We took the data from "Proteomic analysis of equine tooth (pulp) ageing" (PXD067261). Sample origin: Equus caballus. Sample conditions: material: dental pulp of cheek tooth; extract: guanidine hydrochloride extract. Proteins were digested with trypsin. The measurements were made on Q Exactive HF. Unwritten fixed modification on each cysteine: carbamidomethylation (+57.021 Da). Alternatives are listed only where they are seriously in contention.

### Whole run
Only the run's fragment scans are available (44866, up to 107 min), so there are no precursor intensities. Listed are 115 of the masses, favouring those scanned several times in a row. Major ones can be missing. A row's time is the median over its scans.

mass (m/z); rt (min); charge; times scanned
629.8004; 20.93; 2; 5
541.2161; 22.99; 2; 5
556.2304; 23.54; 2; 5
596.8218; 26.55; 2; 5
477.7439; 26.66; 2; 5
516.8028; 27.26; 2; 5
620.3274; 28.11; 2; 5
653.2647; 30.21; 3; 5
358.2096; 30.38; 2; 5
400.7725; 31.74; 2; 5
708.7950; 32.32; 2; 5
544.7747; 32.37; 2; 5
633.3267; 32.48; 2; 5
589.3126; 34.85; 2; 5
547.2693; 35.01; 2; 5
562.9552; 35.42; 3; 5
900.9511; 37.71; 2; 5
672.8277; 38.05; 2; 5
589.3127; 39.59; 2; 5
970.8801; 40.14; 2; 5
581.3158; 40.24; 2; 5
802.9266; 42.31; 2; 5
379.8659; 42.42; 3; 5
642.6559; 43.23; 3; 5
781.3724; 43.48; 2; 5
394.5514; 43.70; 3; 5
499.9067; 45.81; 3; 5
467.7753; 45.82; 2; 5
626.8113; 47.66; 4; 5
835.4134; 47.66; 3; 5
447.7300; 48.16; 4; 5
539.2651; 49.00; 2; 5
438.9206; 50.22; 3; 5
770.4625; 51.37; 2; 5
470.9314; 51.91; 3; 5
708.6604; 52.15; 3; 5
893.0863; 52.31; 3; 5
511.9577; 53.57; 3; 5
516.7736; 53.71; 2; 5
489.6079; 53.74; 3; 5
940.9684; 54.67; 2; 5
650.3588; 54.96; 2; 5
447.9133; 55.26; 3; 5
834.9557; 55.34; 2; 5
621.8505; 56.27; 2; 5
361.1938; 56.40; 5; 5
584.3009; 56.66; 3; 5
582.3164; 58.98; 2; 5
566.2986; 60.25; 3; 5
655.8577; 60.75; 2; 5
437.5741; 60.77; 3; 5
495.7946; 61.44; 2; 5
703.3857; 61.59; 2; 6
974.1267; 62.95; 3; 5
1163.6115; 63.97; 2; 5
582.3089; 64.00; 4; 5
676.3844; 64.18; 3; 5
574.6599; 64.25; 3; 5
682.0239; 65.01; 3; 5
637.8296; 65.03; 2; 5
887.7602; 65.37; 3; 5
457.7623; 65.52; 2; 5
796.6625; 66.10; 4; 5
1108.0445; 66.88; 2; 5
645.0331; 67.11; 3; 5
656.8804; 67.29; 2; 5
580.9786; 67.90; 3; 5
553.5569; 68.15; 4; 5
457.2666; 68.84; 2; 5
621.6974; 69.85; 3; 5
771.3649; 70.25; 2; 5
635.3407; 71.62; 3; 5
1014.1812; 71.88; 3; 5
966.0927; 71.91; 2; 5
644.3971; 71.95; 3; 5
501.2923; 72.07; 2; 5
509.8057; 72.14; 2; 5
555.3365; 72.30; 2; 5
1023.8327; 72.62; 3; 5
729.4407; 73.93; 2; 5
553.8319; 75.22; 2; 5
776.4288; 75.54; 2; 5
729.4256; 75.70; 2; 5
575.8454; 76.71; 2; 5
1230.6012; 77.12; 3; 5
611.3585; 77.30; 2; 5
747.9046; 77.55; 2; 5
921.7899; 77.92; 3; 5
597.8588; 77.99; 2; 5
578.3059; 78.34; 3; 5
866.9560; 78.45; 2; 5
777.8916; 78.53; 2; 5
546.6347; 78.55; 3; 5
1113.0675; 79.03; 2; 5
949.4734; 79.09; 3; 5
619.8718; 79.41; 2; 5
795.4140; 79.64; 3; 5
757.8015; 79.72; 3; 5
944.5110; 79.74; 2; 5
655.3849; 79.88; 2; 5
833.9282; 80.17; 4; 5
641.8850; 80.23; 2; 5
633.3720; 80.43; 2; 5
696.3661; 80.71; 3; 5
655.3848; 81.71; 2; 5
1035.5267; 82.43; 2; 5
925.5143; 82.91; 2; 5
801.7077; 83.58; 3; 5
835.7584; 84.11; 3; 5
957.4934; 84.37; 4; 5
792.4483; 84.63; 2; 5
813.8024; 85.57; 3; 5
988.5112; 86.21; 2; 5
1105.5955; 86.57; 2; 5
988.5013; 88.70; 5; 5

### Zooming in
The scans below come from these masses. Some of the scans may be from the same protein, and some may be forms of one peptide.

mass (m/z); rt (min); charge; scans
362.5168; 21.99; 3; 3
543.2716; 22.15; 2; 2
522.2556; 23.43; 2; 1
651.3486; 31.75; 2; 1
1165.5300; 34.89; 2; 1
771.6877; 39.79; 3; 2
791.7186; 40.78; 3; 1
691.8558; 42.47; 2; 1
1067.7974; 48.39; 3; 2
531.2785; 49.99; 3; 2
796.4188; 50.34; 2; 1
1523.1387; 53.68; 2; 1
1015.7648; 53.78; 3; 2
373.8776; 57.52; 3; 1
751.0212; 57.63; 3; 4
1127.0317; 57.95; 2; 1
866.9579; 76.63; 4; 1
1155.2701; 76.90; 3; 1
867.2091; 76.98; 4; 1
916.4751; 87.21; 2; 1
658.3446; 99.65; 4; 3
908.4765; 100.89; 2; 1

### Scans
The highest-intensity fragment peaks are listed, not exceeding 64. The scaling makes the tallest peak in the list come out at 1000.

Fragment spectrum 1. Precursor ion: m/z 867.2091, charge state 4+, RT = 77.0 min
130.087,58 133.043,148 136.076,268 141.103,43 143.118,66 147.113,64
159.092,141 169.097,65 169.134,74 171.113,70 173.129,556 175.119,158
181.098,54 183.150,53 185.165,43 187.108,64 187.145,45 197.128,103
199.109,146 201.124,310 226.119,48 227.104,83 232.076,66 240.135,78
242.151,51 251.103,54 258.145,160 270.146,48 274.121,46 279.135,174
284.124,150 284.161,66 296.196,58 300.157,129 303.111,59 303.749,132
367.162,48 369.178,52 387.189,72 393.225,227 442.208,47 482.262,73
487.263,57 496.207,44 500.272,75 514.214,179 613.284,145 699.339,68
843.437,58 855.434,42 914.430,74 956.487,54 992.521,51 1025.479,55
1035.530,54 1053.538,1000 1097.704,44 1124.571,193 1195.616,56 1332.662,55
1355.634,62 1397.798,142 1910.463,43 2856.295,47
Peak annotations:
133.043 imm. C(cam)
136.076 imm. Y
141.103 int. PA-CO
143.118 int. LG-CO
169.097 int. PA
169.134 int. VP-CO
171.113 int. LG
173.129 a2
175.119 y1
181.098 int. PT-H2O
197.128 int. VP
199.109 int. PT
201.124 b2
232.076 int. CA
240.135 b3-H2O
258.145 b3
270.146 int. APT
284.124 int. PAD
300.157 int. LGE
303.111 int. CAA
369.178 b4-H2O
387.189 b4
393.225 y3
482.262 b5-H2O
500.272 b5
514.214 int. PADTE
613.284 int. PADTEV
855.434 y7
956.487 y8
1025.479 y19-NH3 2+
1035.530 y9-H2O
1053.538 y9
1124.571 y10
1195.616 y11
1355.634 y12
1397.798 b14
Top candidate: SLGELISTLNAAKVPADTEVVCAAPTAYIDFAR with an M+2 precursor (confidence 0.90)
Protein: Triosephosphate isomerase (TPI1, F6TZS9)

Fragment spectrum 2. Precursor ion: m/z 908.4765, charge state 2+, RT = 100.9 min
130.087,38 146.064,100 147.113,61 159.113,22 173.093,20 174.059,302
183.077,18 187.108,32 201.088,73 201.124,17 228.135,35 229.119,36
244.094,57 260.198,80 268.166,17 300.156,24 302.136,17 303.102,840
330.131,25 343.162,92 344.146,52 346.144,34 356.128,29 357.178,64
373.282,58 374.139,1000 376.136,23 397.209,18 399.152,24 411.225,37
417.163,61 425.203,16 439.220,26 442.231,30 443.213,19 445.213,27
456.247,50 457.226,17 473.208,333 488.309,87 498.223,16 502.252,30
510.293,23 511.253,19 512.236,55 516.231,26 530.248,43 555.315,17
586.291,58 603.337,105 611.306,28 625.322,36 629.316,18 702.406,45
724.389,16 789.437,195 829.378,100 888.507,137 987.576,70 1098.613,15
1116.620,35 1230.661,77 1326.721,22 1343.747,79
Peak annotations:
130.087 y1-NH3
146.064 a1
147.113 y1
159.113 int. VS-CO
173.093 int. EA-CO
174.059 b1
183.077 int. EA-H2O
187.108 int. VS
201.088 int. EA
201.124 int. EV-CO
228.135 int. LN
229.119 int. EV
244.094 int. NE
260.198 y2
300.156 int. EAV
302.136 int. SVD
303.102 b2
330.131 int. VDD
343.162 int. NEV
344.146 int. DDL
346.144 a3
356.128 b3-H2O
357.178 int. LNE
373.282 y3
374.139 b3
417.163 int. SVDD
442.231 int. NEVV
443.213 int. VDDL
445.213 a4
456.247 int. VLNE
473.208 b4
488.309 y4
586.291 b5
603.337 y5
702.406 y6
789.437 y7
829.378 b7
888.507 y8
987.576 y9
1098.613 y10-H2O
1116.620 y10
1230.661 y11
1326.721 y12-NH3
1343.747 y12
Top candidate: [+42.0106]-MEAVLNEVVSVDDLLK (confidence 0.99)
Protein: Mitochondrial fission 1 protein (FIS1, A0A3Q2H7N6)

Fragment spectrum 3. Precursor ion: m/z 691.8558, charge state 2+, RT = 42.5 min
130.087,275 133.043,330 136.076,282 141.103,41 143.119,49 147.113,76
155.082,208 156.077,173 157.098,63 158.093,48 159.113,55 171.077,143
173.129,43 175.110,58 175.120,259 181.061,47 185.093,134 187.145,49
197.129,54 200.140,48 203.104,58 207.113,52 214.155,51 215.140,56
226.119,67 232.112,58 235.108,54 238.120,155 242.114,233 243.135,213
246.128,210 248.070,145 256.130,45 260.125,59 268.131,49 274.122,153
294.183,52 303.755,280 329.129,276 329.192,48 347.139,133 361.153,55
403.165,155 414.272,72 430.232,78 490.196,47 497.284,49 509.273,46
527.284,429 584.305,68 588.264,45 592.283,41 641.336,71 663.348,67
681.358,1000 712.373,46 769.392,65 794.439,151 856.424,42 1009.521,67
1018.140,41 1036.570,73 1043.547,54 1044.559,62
Peak annotations:
130.087 y1-NH3
133.043 imm. C(cam)
147.113 y1
159.113 a2
243.135 y2-NH3
268.131 int. GPP[+15.9949]
329.129 b3-H2O
347.139 b3
361.153 int. SCL
403.165 int. CLE
430.232 y4
490.196 int. SCLE
527.284 y5
584.305 y6
681.358 y7
794.439 y8
856.424 b8
1036.570 y10
Top candidate: VSCLEIPGPP[+15.9949]GP[+15.9949]K (confidence 0.70)
Protein: Collagen alpha-2(VI) chain (COL6A2, A0A9L0T114), if the peptide is right

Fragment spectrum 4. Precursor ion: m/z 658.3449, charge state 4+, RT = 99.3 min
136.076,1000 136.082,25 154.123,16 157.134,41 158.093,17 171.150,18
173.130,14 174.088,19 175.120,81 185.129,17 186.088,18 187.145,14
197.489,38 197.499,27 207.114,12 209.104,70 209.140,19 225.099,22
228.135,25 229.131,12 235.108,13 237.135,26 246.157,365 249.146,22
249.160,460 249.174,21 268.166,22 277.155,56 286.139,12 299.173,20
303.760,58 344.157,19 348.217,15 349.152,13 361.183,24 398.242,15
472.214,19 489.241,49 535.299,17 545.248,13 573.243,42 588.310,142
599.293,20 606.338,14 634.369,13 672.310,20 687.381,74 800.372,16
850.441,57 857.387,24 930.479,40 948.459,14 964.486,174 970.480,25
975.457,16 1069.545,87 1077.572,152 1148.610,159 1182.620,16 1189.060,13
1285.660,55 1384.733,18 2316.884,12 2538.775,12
Peak annotations:
136.076 imm. Y
157.134 int. AI-CO
158.093 y1-NH3
175.120 y1
185.129 int. AI
186.088 int. GAG
207.114 int. SF-CO
209.104 int. HA
209.140 int. HV-CO
225.099 int. SH
228.135 int. LN
229.131 y2-NH3
235.108 int. SF
237.135 int. HV
246.157 y2
249.160 a2
277.155 b2
299.173 int. AIN
344.157 y3-NH3
349.152 int. NSF
361.183 y3
472.214 y4-NH3
489.241 y4
588.310 y5
687.381 y6
850.441 y7
948.459 b8
964.486 y8
1077.572 y9
1148.610 y10
1285.660 y11
1384.733 y12
Top candidate: YLNSFSHVGAGIVHAINYVVQDAR (confidence 0.99)
Protein: Collagen alpha-2(VI) chain (COL6A2, A0A9L0T114)

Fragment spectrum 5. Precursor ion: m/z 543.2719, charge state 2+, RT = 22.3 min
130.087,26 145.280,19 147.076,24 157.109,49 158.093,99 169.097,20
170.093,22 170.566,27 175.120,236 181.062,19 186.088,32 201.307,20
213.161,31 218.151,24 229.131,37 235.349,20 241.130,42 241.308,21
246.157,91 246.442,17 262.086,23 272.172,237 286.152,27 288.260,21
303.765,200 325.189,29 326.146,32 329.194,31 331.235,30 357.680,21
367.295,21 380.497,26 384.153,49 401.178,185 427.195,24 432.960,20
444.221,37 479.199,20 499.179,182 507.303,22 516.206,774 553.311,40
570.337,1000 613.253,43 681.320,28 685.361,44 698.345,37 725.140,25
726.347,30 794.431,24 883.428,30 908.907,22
Peak annotations:
157.109 y1-H2O
158.093 y1-NH3
175.120 y1
186.088 int. NA
229.131 y2-NH3
246.157 y2
286.152 b2
325.189 int. PLN
384.153 b3-NH3
401.178 b3
499.179 b4-NH3
516.206 b4
553.311 y5-NH3
570.337 y5
613.253 b5
685.361 y6
698.345 a6
726.347 b6
Top candidate: REDDPLNAR (confidence 0.99)
Protein: Collagen alpha-2(VI) chain (COL6A2, A0A9L0T114)

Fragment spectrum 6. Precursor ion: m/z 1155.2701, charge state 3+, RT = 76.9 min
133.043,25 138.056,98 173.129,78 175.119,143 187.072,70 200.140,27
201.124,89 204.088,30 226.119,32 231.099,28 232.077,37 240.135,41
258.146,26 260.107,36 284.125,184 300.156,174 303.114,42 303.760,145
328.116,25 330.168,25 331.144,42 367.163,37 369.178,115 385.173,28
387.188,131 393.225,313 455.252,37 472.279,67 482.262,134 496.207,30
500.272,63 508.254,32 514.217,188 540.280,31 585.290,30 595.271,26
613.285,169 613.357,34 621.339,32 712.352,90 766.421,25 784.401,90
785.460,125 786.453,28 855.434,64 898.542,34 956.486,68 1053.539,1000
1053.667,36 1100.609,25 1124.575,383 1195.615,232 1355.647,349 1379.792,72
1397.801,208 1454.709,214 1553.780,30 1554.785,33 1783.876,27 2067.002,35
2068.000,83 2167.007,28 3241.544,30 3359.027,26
Peak annotations:
133.043 imm. C(cam)
173.129 a2
175.119 y1
187.072 int. GE
200.140 int. AK
201.124 b2
231.099 int. TE
232.077 int. CA
240.135 b3-H2O
258.146 b3
260.107 int. VC
284.125 int. PAD
300.156 int. LGE
303.114 int. CAA
330.168 int. TEV
331.144 int. VCA
369.178 b4-H2O
385.173 int. PADT
387.188 b4
393.225 y3
472.279 a5
482.262 b5-H2O
500.272 b5
508.254 y4
514.217 int. PADTE
613.285 int. PADTEV
613.357 b6
621.339 y5
784.401 y6
855.434 y7
956.486 y8
1053.539 y9
1124.575 y10
1195.615 y11
1355.647 y12
1379.792 b14-H2O
1397.801 b14
1454.709 y13
1553.780 y14
1554.785 y14 M+1
1783.876 y16
2067.002 y19
2068.000 y19 M+1
Top candidate: SLGELISTLNAAKVPADTEVVCAAPTAYIDFAR (confidence 0.99)
Protein: Triosephosphate isomerase (TPI1, F6TZS9)

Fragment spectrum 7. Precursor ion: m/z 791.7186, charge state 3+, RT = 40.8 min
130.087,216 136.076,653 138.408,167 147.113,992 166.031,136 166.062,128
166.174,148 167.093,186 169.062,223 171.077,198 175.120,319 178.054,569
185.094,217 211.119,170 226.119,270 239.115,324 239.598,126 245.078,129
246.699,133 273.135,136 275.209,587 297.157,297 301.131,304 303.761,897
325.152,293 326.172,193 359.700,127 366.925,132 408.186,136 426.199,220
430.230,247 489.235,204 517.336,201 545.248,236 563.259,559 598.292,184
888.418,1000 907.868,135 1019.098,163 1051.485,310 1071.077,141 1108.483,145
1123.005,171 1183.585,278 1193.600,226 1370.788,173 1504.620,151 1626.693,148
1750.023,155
Peak annotations: no assignments
Top candidate: unassigned

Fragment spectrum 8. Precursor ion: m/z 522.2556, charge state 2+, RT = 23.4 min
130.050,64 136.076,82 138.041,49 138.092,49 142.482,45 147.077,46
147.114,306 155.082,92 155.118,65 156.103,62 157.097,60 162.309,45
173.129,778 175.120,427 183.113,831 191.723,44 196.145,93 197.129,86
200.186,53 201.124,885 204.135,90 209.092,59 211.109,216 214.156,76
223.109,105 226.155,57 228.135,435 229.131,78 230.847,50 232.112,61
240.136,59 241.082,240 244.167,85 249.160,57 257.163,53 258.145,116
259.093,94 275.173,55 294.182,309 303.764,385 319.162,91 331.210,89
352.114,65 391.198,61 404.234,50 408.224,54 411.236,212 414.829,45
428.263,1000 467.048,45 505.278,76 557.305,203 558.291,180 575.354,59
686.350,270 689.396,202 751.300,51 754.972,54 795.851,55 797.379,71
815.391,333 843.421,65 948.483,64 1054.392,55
Peak annotations:
175.120 y1
201.124 a2
211.109 b2-H2O
257.163 y2-NH3
331.210 y3
411.236 y4-NH3
428.263 y4
557.305 y5
686.350 y6
797.379 y7-H2O
815.391 y7
Top candidate: EVEEEPGVR (confidence 0.99)
Protein: Hypoxia up-regulated protein 1 (HYOU1, A0A9L0R567)

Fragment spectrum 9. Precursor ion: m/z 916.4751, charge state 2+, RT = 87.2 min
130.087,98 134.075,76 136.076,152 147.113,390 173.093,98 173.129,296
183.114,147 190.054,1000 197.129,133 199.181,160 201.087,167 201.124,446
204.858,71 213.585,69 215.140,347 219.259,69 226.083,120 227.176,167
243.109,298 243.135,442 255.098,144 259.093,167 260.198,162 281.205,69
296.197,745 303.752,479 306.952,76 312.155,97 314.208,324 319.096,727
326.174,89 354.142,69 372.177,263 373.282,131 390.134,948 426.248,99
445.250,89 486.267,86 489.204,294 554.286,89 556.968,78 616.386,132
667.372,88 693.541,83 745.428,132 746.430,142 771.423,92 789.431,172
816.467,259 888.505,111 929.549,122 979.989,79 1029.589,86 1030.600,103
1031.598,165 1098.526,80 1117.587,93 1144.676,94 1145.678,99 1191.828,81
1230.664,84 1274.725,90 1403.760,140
Compared with scan 2, the neutral mass is about 16.00 Da heavier. The peaks in common include that scan's y1, y2, y3, y7, y8 and y11. Moved by the same mass: scan 2's b1 to 190.054, b2 to 319.096, b3 to 390.134, b4 to 489.204.
Peak annotations:
130.087 y1-NH3
147.113 y1
190.054 b1
255.098 b2-CH4SO
260.198 y2
319.096 b2
373.282 y3
390.134 b3
489.204 b4
771.423 y7-H2O
789.431 y7
888.505 y8
1230.664 y11
Top candidate: [+42.0106]-M[+15.9949]EAVLNEVVSVDDLLK (confidence 0.99)
Protein: Mitochondrial fission 1 protein (FIS1, A0A3Q2H7N6)

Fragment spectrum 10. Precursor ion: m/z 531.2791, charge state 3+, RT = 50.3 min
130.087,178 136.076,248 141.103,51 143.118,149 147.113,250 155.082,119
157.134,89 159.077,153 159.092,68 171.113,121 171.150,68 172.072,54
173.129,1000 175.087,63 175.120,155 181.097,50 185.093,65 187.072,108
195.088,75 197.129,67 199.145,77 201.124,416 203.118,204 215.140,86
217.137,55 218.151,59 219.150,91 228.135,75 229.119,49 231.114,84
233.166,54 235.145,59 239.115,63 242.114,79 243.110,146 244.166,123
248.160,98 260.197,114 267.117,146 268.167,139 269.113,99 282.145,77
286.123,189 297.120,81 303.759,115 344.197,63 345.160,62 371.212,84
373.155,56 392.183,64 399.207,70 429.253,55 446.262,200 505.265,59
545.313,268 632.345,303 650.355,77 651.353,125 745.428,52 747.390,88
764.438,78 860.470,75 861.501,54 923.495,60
Peak annotations:
130.087 y1-NH3
143.118 a2
147.113 y1
171.113 b2
260.197 y2
545.313 y5
632.345 y6
745.428 y7
Top candidate: VANGAFTGEISPGMIK (confidence 0.90)
Protein: Triosephosphate isomerase (TPI1, F6TZS9)

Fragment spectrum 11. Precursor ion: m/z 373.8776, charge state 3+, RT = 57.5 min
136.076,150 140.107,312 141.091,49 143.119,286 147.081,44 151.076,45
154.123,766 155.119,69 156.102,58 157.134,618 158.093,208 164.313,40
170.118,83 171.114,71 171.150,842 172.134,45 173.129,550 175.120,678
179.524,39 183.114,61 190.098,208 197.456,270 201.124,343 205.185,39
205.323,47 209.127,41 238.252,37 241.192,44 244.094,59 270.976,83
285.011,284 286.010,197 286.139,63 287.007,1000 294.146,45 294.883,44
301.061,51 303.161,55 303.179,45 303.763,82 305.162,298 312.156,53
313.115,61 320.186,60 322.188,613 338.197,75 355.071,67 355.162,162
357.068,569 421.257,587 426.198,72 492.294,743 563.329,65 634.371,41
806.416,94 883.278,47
Peak annotations:
158.093 y1-NH3
173.129 a2
175.120 y1
183.114 b2-H2O
201.124 b2
244.094 int. GDA
286.139 int. LGD
305.162 y2-NH3
322.188 y2
421.257 y3
492.294 y4
563.329 y5
634.371 y6
806.416 y8
Top candidate: ISLGDAAAVFR (confidence 0.99)
Protein: Collagen alpha-2(VI) chain (COL6A2, A0A9L0T114)

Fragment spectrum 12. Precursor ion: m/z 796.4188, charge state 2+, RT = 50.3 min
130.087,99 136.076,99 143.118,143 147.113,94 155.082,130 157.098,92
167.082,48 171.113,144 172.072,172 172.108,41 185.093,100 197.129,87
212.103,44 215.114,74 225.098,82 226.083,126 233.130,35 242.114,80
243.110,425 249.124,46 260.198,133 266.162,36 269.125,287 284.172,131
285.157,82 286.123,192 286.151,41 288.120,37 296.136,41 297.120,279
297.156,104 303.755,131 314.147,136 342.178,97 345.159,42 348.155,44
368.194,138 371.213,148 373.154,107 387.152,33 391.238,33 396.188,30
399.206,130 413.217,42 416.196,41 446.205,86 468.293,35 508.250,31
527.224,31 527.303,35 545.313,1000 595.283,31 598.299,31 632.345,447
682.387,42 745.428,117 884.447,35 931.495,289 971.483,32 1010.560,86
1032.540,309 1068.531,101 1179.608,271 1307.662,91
Same neutral mass as scan 10, at another charge and at about the same time. Recurring here: that scan's b2, y1, y2, y5, y6 and y7.
Peak annotations:
130.087 y1-NH3
143.118 a2
147.113 y1
155.082 int. PG
157.098 int. SP-CO
167.082 int. SP-H2O
171.113 b2
172.072 int. NG
185.093 int. SP
242.114 int. SPG
243.110 int. ANG
249.124 int. FT
260.198 y2
285.157 b3
286.123 int. PGM
288.120 int. TGE
314.147 int. ANGA
342.178 b4
373.154 int. SPGM
391.238 y3
396.188 b5-NH3
399.206 int. PGMI
413.217 b5
545.313 y5
632.345 y6
745.428 y7
931.495 y9
1032.540 y10
1179.608 y11
1307.662 y13
Top candidate: VANGAFTGEISPGMIK (confidence 0.90)
Protein: Triosephosphate isomerase (TPI1, F6TZS9)
Probably co-isolated: GGPGSAVSPYPSFNPSSDVDALHK (3+, m/z 796.05): b3 212.103, b4 269.125, y2 284.172, y4 468.293, y6 682.387, y8 884.447, y9 971.483, y10 1068.531

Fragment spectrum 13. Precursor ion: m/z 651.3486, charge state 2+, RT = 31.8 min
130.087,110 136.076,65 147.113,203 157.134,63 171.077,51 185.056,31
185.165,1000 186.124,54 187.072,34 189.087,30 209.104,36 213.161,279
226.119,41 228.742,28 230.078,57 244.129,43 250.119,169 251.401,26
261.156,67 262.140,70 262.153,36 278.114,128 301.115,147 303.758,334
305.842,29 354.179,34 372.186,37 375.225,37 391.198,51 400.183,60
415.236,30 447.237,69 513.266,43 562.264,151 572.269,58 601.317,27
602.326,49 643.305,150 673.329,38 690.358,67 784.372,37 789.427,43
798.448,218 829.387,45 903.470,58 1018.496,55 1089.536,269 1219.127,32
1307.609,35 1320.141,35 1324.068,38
Peak annotations:
130.087 y1-NH3
147.113 y1
185.165 a2
187.072 int. AD
213.161 b2
230.078 int. DN
244.129 y2-NH3
261.156 y2
301.115 int. ADN
400.183 int. ADNV
447.237 y3
513.266 b5
562.264 y4
673.329 y5-NH3
690.358 y5
789.427 y6
903.470 y7
1018.496 y8
1089.536 y9
Top candidate: VIADNVKDWNK (confidence 0.99)
Protein: Triosephosphate isomerase (TPI1, F6TZS9)

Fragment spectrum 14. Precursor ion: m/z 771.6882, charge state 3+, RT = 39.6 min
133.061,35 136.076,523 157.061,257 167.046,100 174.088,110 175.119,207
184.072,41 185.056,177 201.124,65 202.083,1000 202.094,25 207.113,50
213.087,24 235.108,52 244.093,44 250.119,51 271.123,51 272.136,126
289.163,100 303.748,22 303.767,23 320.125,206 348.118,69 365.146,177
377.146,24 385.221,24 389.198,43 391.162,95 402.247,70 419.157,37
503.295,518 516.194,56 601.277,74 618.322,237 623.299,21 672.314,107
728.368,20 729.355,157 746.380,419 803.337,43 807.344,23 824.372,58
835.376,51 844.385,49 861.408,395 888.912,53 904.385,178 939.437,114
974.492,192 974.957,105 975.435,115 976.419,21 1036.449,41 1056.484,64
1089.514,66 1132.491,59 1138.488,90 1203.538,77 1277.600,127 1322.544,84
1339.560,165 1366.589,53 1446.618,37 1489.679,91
Peak annotations:
136.076 imm. Y
174.088 a2
175.119 y1
184.072 b2-H2O
185.056 b2-NH3
202.083 b2
207.113 int. YA-CO
213.087 int. PD
235.108 int. YA
244.093 int. DQ
272.136 y2-NH3
289.163 y2
348.118 b3-NH3
365.146 b3
385.221 y3-NH3
389.198 int. TMR
402.247 y3
419.157 b4-NH3
503.295 y4
516.194 int. PDSTD
618.322 y5
728.368 y6-H2O
729.355 y6-NH3
746.380 y6
807.344 b7-NH3
824.372 b7
844.385 y7-NH3
861.408 y7
888.912 y15 2+
939.437 y16 2+
974.492 y8
974.957 y17 2+
1036.449 b9
1056.484 y18 2+
1089.514 y9
1277.600 y11
1322.544 b12-NH3
1339.560 b12
1489.679 y13
Top candidate: SNYATMRPDSTDIDQDTINR (confidence 0.99)
Protein: Collagen alpha-2(VI) chain (COL6A2, A0A9L0T114)

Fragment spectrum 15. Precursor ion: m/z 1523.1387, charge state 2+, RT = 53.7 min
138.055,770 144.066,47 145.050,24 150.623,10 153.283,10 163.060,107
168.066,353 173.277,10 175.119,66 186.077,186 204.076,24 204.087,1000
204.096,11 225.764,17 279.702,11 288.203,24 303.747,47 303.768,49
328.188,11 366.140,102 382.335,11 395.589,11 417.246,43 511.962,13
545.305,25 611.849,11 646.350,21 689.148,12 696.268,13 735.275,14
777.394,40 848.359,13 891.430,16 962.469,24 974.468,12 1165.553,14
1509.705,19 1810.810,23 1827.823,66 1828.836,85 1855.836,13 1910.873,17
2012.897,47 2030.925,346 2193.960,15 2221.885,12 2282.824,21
Peak annotations:
138.055 HexNAc fragment
144.066 HexNAc fragment
168.066 HexNAc-2H2O
175.119 y1
186.077 HexNAc-H2O
204.087 HexNAc
288.203 y2
366.140 HexHexNAc
417.246 y3
545.305 y4
646.350 y5
735.275 b7-H2O
777.394 y6
848.359 b8-H2O
891.430 y7
962.469 y8
1827.823 Y0
1828.836 Y0 M+1
2030.925 Y1
Top candidate: GTFTDCALAN[+1216.4229]MTQEIR with an M+1 precursor (confidence 0.90)
Protein: Collagen alpha-2(VI) chain (COL6A2, A0A9L0T114)

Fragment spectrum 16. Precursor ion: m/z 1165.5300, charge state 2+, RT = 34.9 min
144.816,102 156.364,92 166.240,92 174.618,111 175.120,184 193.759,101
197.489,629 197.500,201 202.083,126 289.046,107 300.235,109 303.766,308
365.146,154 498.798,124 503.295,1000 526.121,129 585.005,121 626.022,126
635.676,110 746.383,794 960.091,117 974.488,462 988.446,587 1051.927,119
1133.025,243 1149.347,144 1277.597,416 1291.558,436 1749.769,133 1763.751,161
Peak annotations:
175.120 y1
202.083 b2
365.146 b3
503.295 y4
746.383 y6
974.488 y8
988.446 b9-CH4SO
1133.025 precursor-CH4SO 2+
1277.597 y11
1291.558 b12-CH4SO
Top candidate: SNYATM[+15.9949]RPDSTDIDQDTINR with an M+1 precursor (confidence 0.65) / SNYATMRP[+15.9949]DSTDIDQDTINR with an M+1 precursor (confidence 0.25)
Localization is not certain.
Protein: Collagen alpha-2(VI) chain (COL6A2, A0A9L0T114)

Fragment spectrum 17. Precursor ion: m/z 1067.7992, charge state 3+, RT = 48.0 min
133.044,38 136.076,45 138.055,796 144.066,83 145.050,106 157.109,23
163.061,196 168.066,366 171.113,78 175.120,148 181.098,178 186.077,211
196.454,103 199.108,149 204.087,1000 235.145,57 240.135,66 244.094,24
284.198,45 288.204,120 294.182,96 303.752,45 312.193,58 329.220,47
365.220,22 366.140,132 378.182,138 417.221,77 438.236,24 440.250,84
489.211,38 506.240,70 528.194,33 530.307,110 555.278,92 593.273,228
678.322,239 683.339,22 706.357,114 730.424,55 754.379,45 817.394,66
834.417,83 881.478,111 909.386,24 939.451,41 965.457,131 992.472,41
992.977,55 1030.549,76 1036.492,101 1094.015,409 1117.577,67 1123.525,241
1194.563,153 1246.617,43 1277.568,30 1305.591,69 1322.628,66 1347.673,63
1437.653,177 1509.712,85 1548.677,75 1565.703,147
Peak annotations:
133.044 imm. C(cam)
138.055 HexNAc fragment
144.066 HexNAc fragment
157.109 y1-H2O
168.066 HexNAc-2H2O
175.120 y1
186.077 HexNAc-H2O
204.087 HexNAc
288.204 y2
366.140 HexHexNAc
528.194 Hex2HexNAc
678.322 b6
909.386 b8
992.472 Y0 2+
992.977 Y0 2+ M+1
1094.015 Y1 2+
Top candidate: RGTFTDCALAN[+1216.4229]MTQEIR with an M+1 precursor (confidence 0.90)
Protein: Collagen alpha-2(VI) chain (COL6A2, A0A9L0T114)

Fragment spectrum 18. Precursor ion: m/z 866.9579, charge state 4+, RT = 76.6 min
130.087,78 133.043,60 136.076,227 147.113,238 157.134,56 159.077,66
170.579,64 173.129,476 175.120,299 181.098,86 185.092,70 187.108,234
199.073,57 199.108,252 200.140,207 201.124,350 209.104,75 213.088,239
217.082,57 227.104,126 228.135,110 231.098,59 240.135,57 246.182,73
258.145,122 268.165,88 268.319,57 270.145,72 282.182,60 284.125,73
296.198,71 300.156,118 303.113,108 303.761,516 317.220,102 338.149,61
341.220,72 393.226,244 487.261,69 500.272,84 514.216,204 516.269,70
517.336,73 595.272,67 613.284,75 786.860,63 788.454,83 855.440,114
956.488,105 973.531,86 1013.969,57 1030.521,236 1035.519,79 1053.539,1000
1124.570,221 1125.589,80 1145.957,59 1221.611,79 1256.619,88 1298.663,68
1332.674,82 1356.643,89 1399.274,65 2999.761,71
Peak annotations:
133.043 imm. C(cam)
136.076 imm. Y
173.129 a2
175.120 y1
201.124 b2
240.135 b3-H2O
258.145 b3
268.165 int. VPA
270.145 int. APT
284.125 int. PAD
300.156 int. LGE
303.113 int. CAA
393.226 y3
500.272 b5
514.216 int. PADTE
613.284 int. PADTEV
855.440 y7
956.488 y8
1053.539 y9
1124.570 y10
Top candidate: SLGELISTLNAAKVPADTEVVCAAPTAYIDFAR with an M+1 precursor (confidence 0.70) / SLGELISTLN[+0.9840]AAKVPADTEVVCAAPTAYIDFAR (confidence 0.15)
The 1 Da shift has two readings: isotope or deamidation.
Protein: Triosephosphate isomerase (TPI1, F6TZS9)

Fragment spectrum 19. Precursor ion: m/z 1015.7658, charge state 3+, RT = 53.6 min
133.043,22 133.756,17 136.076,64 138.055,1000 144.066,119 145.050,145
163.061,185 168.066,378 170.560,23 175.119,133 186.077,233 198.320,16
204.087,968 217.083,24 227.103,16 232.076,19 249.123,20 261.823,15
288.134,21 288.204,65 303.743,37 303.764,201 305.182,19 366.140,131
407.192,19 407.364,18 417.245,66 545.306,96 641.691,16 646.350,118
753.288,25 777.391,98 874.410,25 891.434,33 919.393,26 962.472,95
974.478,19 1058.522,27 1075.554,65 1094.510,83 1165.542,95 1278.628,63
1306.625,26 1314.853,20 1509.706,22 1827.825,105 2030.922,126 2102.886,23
Peak annotations:
133.043 imm. C(cam)
138.055 HexNAc fragment
144.066 HexNAc fragment
168.066 HexNAc-2H2O
175.119 y1
186.077 HexNAc-H2O
204.087 HexNAc
217.083 int. TD
232.076 int. CA
249.123 int. TF
288.134 b3-H2O
288.204 y2
366.140 HexHexNAc
407.192 b4
417.245 y3
545.306 y4
646.350 y5
753.288 b7
777.391 y6
874.410 y7-NH3
891.434 y7
919.393 b9-H2O
962.472 y8
1058.522 y9-NH3
1075.554 y9
1306.625 y11
1827.825 Y0
2030.922 Y1
Top candidate: GTFTDCALAN[+1216.4229]MTQEIR with an M+1 precursor (confidence 0.90)
Protein: Collagen alpha-2(VI) chain (COL6A2, A0A9L0T114)

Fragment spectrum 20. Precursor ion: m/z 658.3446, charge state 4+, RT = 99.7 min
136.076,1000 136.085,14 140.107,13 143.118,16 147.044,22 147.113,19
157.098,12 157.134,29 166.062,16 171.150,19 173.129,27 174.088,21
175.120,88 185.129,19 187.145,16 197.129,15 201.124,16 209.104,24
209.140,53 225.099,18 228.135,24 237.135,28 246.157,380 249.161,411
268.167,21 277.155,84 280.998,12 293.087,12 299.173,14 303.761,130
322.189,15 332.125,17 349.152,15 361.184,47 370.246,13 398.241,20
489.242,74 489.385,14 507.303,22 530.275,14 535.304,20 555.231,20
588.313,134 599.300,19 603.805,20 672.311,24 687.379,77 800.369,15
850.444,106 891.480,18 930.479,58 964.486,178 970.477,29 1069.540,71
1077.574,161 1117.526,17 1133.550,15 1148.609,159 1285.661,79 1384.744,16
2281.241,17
Same precursor as scan 4 and at about the same time. The peaks in common include scan 4's y5, y6, y7, y8, y9, y10, y11 and y12.
Peak annotations:
136.076 imm. Y
157.098 int. VG
157.134 int. AI-CO
175.120 y1
185.129 int. AI
209.104 int. HA
209.140 int. HV-CO
225.099 int. SH
228.135 int. LN
237.135 int. HV
246.157 y2
249.161 a2
277.155 b2
299.173 int. AIN
322.189 int. HAI
349.152 int. NSF
361.184 y3
489.242 y4
588.313 y5
687.379 y6
850.444 y7
891.480 y17 2+
964.486 y8
1077.574 y9
1133.550 b11
1148.609 y10
1285.661 y11
1384.744 y12
Top candidate: YLNSFSHVGAGIVHAINYVVQDAR (confidence 0.99)
Protein: Collagen alpha-2(VI) chain (COL6A2, A0A9L0T114)

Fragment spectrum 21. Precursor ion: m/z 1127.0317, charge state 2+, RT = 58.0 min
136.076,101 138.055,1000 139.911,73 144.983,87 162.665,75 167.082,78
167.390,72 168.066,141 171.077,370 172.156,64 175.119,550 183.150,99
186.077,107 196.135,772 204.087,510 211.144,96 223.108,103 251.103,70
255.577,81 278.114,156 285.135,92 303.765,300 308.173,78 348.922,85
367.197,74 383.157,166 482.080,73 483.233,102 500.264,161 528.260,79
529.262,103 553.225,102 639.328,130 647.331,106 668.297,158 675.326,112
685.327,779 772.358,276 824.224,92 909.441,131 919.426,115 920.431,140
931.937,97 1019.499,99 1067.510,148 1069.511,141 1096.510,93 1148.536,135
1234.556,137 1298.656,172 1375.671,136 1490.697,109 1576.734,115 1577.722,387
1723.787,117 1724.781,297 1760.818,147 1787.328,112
Peak annotations:
136.076 imm. Y
175.119 y1
278.114 b3
308.173 int. GLH
500.264 a5
528.260 b5
529.262 b5 M+1
647.331 a6
668.297 y6-NH3
675.326 b6
685.327 y6
772.358 y7
919.426 y8
920.431 y8 M+1
1234.556 b11
1375.671 y12
1490.697 y13
1577.722 y14
1724.781 y15
Top candidate: YGGLHFSDQ[+0.9840]VEVFSPPNSDR with an M+1 precursor (confidence 0.80) / YGGLHFSDQVEVFSPPNSDR with an M+2 precursor (confidence 0.05)
The 1 Da shift has two readings: isotope or deamidation.
Protein: Collagen alpha-2(VI) chain (COL6A2, A0A9L0T114)

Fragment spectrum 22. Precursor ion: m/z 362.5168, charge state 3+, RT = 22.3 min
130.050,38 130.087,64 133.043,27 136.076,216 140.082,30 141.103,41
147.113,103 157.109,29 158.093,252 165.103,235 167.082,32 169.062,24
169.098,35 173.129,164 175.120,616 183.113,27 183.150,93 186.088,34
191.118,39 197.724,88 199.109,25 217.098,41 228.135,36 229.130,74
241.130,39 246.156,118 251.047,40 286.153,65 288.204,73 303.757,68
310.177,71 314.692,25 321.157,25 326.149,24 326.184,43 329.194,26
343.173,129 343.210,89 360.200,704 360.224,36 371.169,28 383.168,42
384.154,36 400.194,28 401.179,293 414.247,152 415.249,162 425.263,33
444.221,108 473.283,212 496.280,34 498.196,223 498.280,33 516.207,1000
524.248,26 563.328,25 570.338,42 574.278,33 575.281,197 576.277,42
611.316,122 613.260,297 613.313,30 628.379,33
The same neutral mass as scan 5, in a different charge state and at about the same time. Recurring here: scan 5's b2, b3, b4, b5, y1, y2 and y5.
Peak annotations:
157.109 y1-H2O
158.093 y1-NH3
175.120 y1
186.088 int. NA
228.135 int. LN
229.130 y2-NH3
246.156 y2
286.153 b2
343.173 y3-NH3
360.200 y3
383.168 b3-H2O
384.154 b3-NH3
401.179 b3
473.283 y4
498.196 b4-H2O
516.207 b4
570.338 y5
613.260 b5
Top candidate: REDDPLNAR (confidence 0.99)
Protein: Collagen alpha-2(VI) chain (COL6A2, A0A9L0T114)

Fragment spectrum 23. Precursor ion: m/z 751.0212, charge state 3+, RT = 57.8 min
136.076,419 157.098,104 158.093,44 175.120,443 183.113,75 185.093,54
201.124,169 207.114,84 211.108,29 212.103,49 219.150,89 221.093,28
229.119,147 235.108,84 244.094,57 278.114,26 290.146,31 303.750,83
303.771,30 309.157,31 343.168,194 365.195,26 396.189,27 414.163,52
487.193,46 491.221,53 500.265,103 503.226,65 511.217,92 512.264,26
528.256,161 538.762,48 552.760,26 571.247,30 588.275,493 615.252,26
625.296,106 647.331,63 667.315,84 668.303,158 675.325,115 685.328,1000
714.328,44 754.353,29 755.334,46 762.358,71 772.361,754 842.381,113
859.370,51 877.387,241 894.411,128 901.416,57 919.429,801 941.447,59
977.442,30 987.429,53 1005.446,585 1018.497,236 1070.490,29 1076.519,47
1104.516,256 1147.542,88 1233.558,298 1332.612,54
Peak annotations:
136.076 imm. Y
157.098 int. SP-CO
158.093 y1-NH3
175.120 y1
185.093 int. SP
201.124 int. VE-CO
207.114 int. FS-CO
211.108 int. VE-H2O
212.103 int. PN
221.093 b2
229.119 int. VE
235.108 int. FS
244.094 int. DQ
278.114 b3
290.146 y2
309.157 int. PPN
343.168 y6 2+
365.195 int. GGLH
396.189 int. SPPN
414.163 int. PNSD
487.193 int. HFSD
491.221 y4
500.265 a5
503.226 b9 2+
511.217 int. PPNSD
528.256 b5
552.760 b10 2+
571.247 y5-NH3
588.275 y5
647.331 a6
667.315 y6-H2O
668.303 y6-NH3
675.325 b6
685.328 y6
754.353 y7-H2O
755.334 y7-NH3
762.358 b7
772.361 y7
859.370 b8-H2O
877.387 b8
901.416 y8-H2O
919.429 y8
987.429 b9-H2O
1005.446 b9
1018.497 y9
1076.519 a10
1104.516 b10
1147.542 y10
1233.558 b11
Top candidate: YGGLHFSDQVEVFSPPNSDR (confidence 0.99)
Protein: Collagen alpha-2(VI) chain (COL6A2, A0A9L0T114)

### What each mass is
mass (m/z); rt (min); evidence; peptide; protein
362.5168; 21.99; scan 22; REDDPLNAR; COL6A2
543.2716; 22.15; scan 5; REDDPLNAR; COL6A2
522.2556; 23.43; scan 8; EVEEEPGVR; HYOU1
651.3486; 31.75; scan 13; VIADNVKDWNK; TPI1
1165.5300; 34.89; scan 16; SNYATM[+15.9949]RPDSTDIDQDTINR with an M+1 precursor (site uncertain); COL6A2
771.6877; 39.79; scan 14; SNYATMRPDSTDIDQDTINR; COL6A2
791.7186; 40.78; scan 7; not assigned; -
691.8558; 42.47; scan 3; VSCLEIPGPP[+15.9949]GP[+15.9949]K (uncertain); COL6A2, if the peptide is right
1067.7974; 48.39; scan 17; RGTFTDCALAN[+1216.4229]MTQEIR with an M+1 precursor; COL6A2
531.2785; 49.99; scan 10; VANGAFTGEISPGMIK; TPI1
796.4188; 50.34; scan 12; VANGAFTGEISPGMIK; TPI1
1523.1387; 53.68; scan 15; GTFTDCALAN[+1216.4229]MTQEIR with an M+1 precursor; COL6A2
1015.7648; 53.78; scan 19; GTFTDCALAN[+1216.4229]MTQEIR with an M+1 precursor; COL6A2
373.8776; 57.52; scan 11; ISLGDAAAVFR; COL6A2
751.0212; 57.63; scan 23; YGGLHFSDQVEVFSPPNSDR; COL6A2
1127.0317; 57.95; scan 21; YGGLHFSDQ[+0.9840]VEVFSPPNSDR with an M+1 precursor (uncertain); COL6A2
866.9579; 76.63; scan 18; SLGELISTLNAAKVPADTEVVCAAPTAYIDFAR with an M+1 precursor (uncertain); TPI1
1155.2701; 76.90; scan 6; SLGELISTLNAAKVPADTEVVCAAPTAYIDFAR; TPI1
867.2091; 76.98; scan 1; SLGELISTLNAAKVPADTEVVCAAPTAYIDFAR with an M+2 precursor; TPI1
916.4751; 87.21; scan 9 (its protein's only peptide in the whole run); [+42.0106]-M[+15.9949]EAVLNEVVSVDDLLK; FIS1 (rests on one peptide)
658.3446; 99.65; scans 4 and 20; YLNSFSHVGAGIVHAINYVVQDAR; COL6A2
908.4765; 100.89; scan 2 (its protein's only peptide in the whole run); [+42.0106]-MEAVLNEVVSVDDLLK; FIS1 (rests on one peptide)

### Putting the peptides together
- Scans 1, 6, 10, 12, 13 and 18: 3 peptides of Triosephosphate isomerase (TPI1, F6TZS9). These scans cover residues 58-90, 107-122 and 187-197 of its 286 residues.
- Scans 4, 5, 11, 14, 15, 16, 17, 19, 20, 21, 22 and 23: 7 peptides of Collagen alpha-2(VI) chain (COL6A2, A0A9L0T114). These scans cover residues 92-111, 126-142, 209-228, 863-871, 905-928 and 983-993 of its 1014 residues. Scan 3 may belong here too.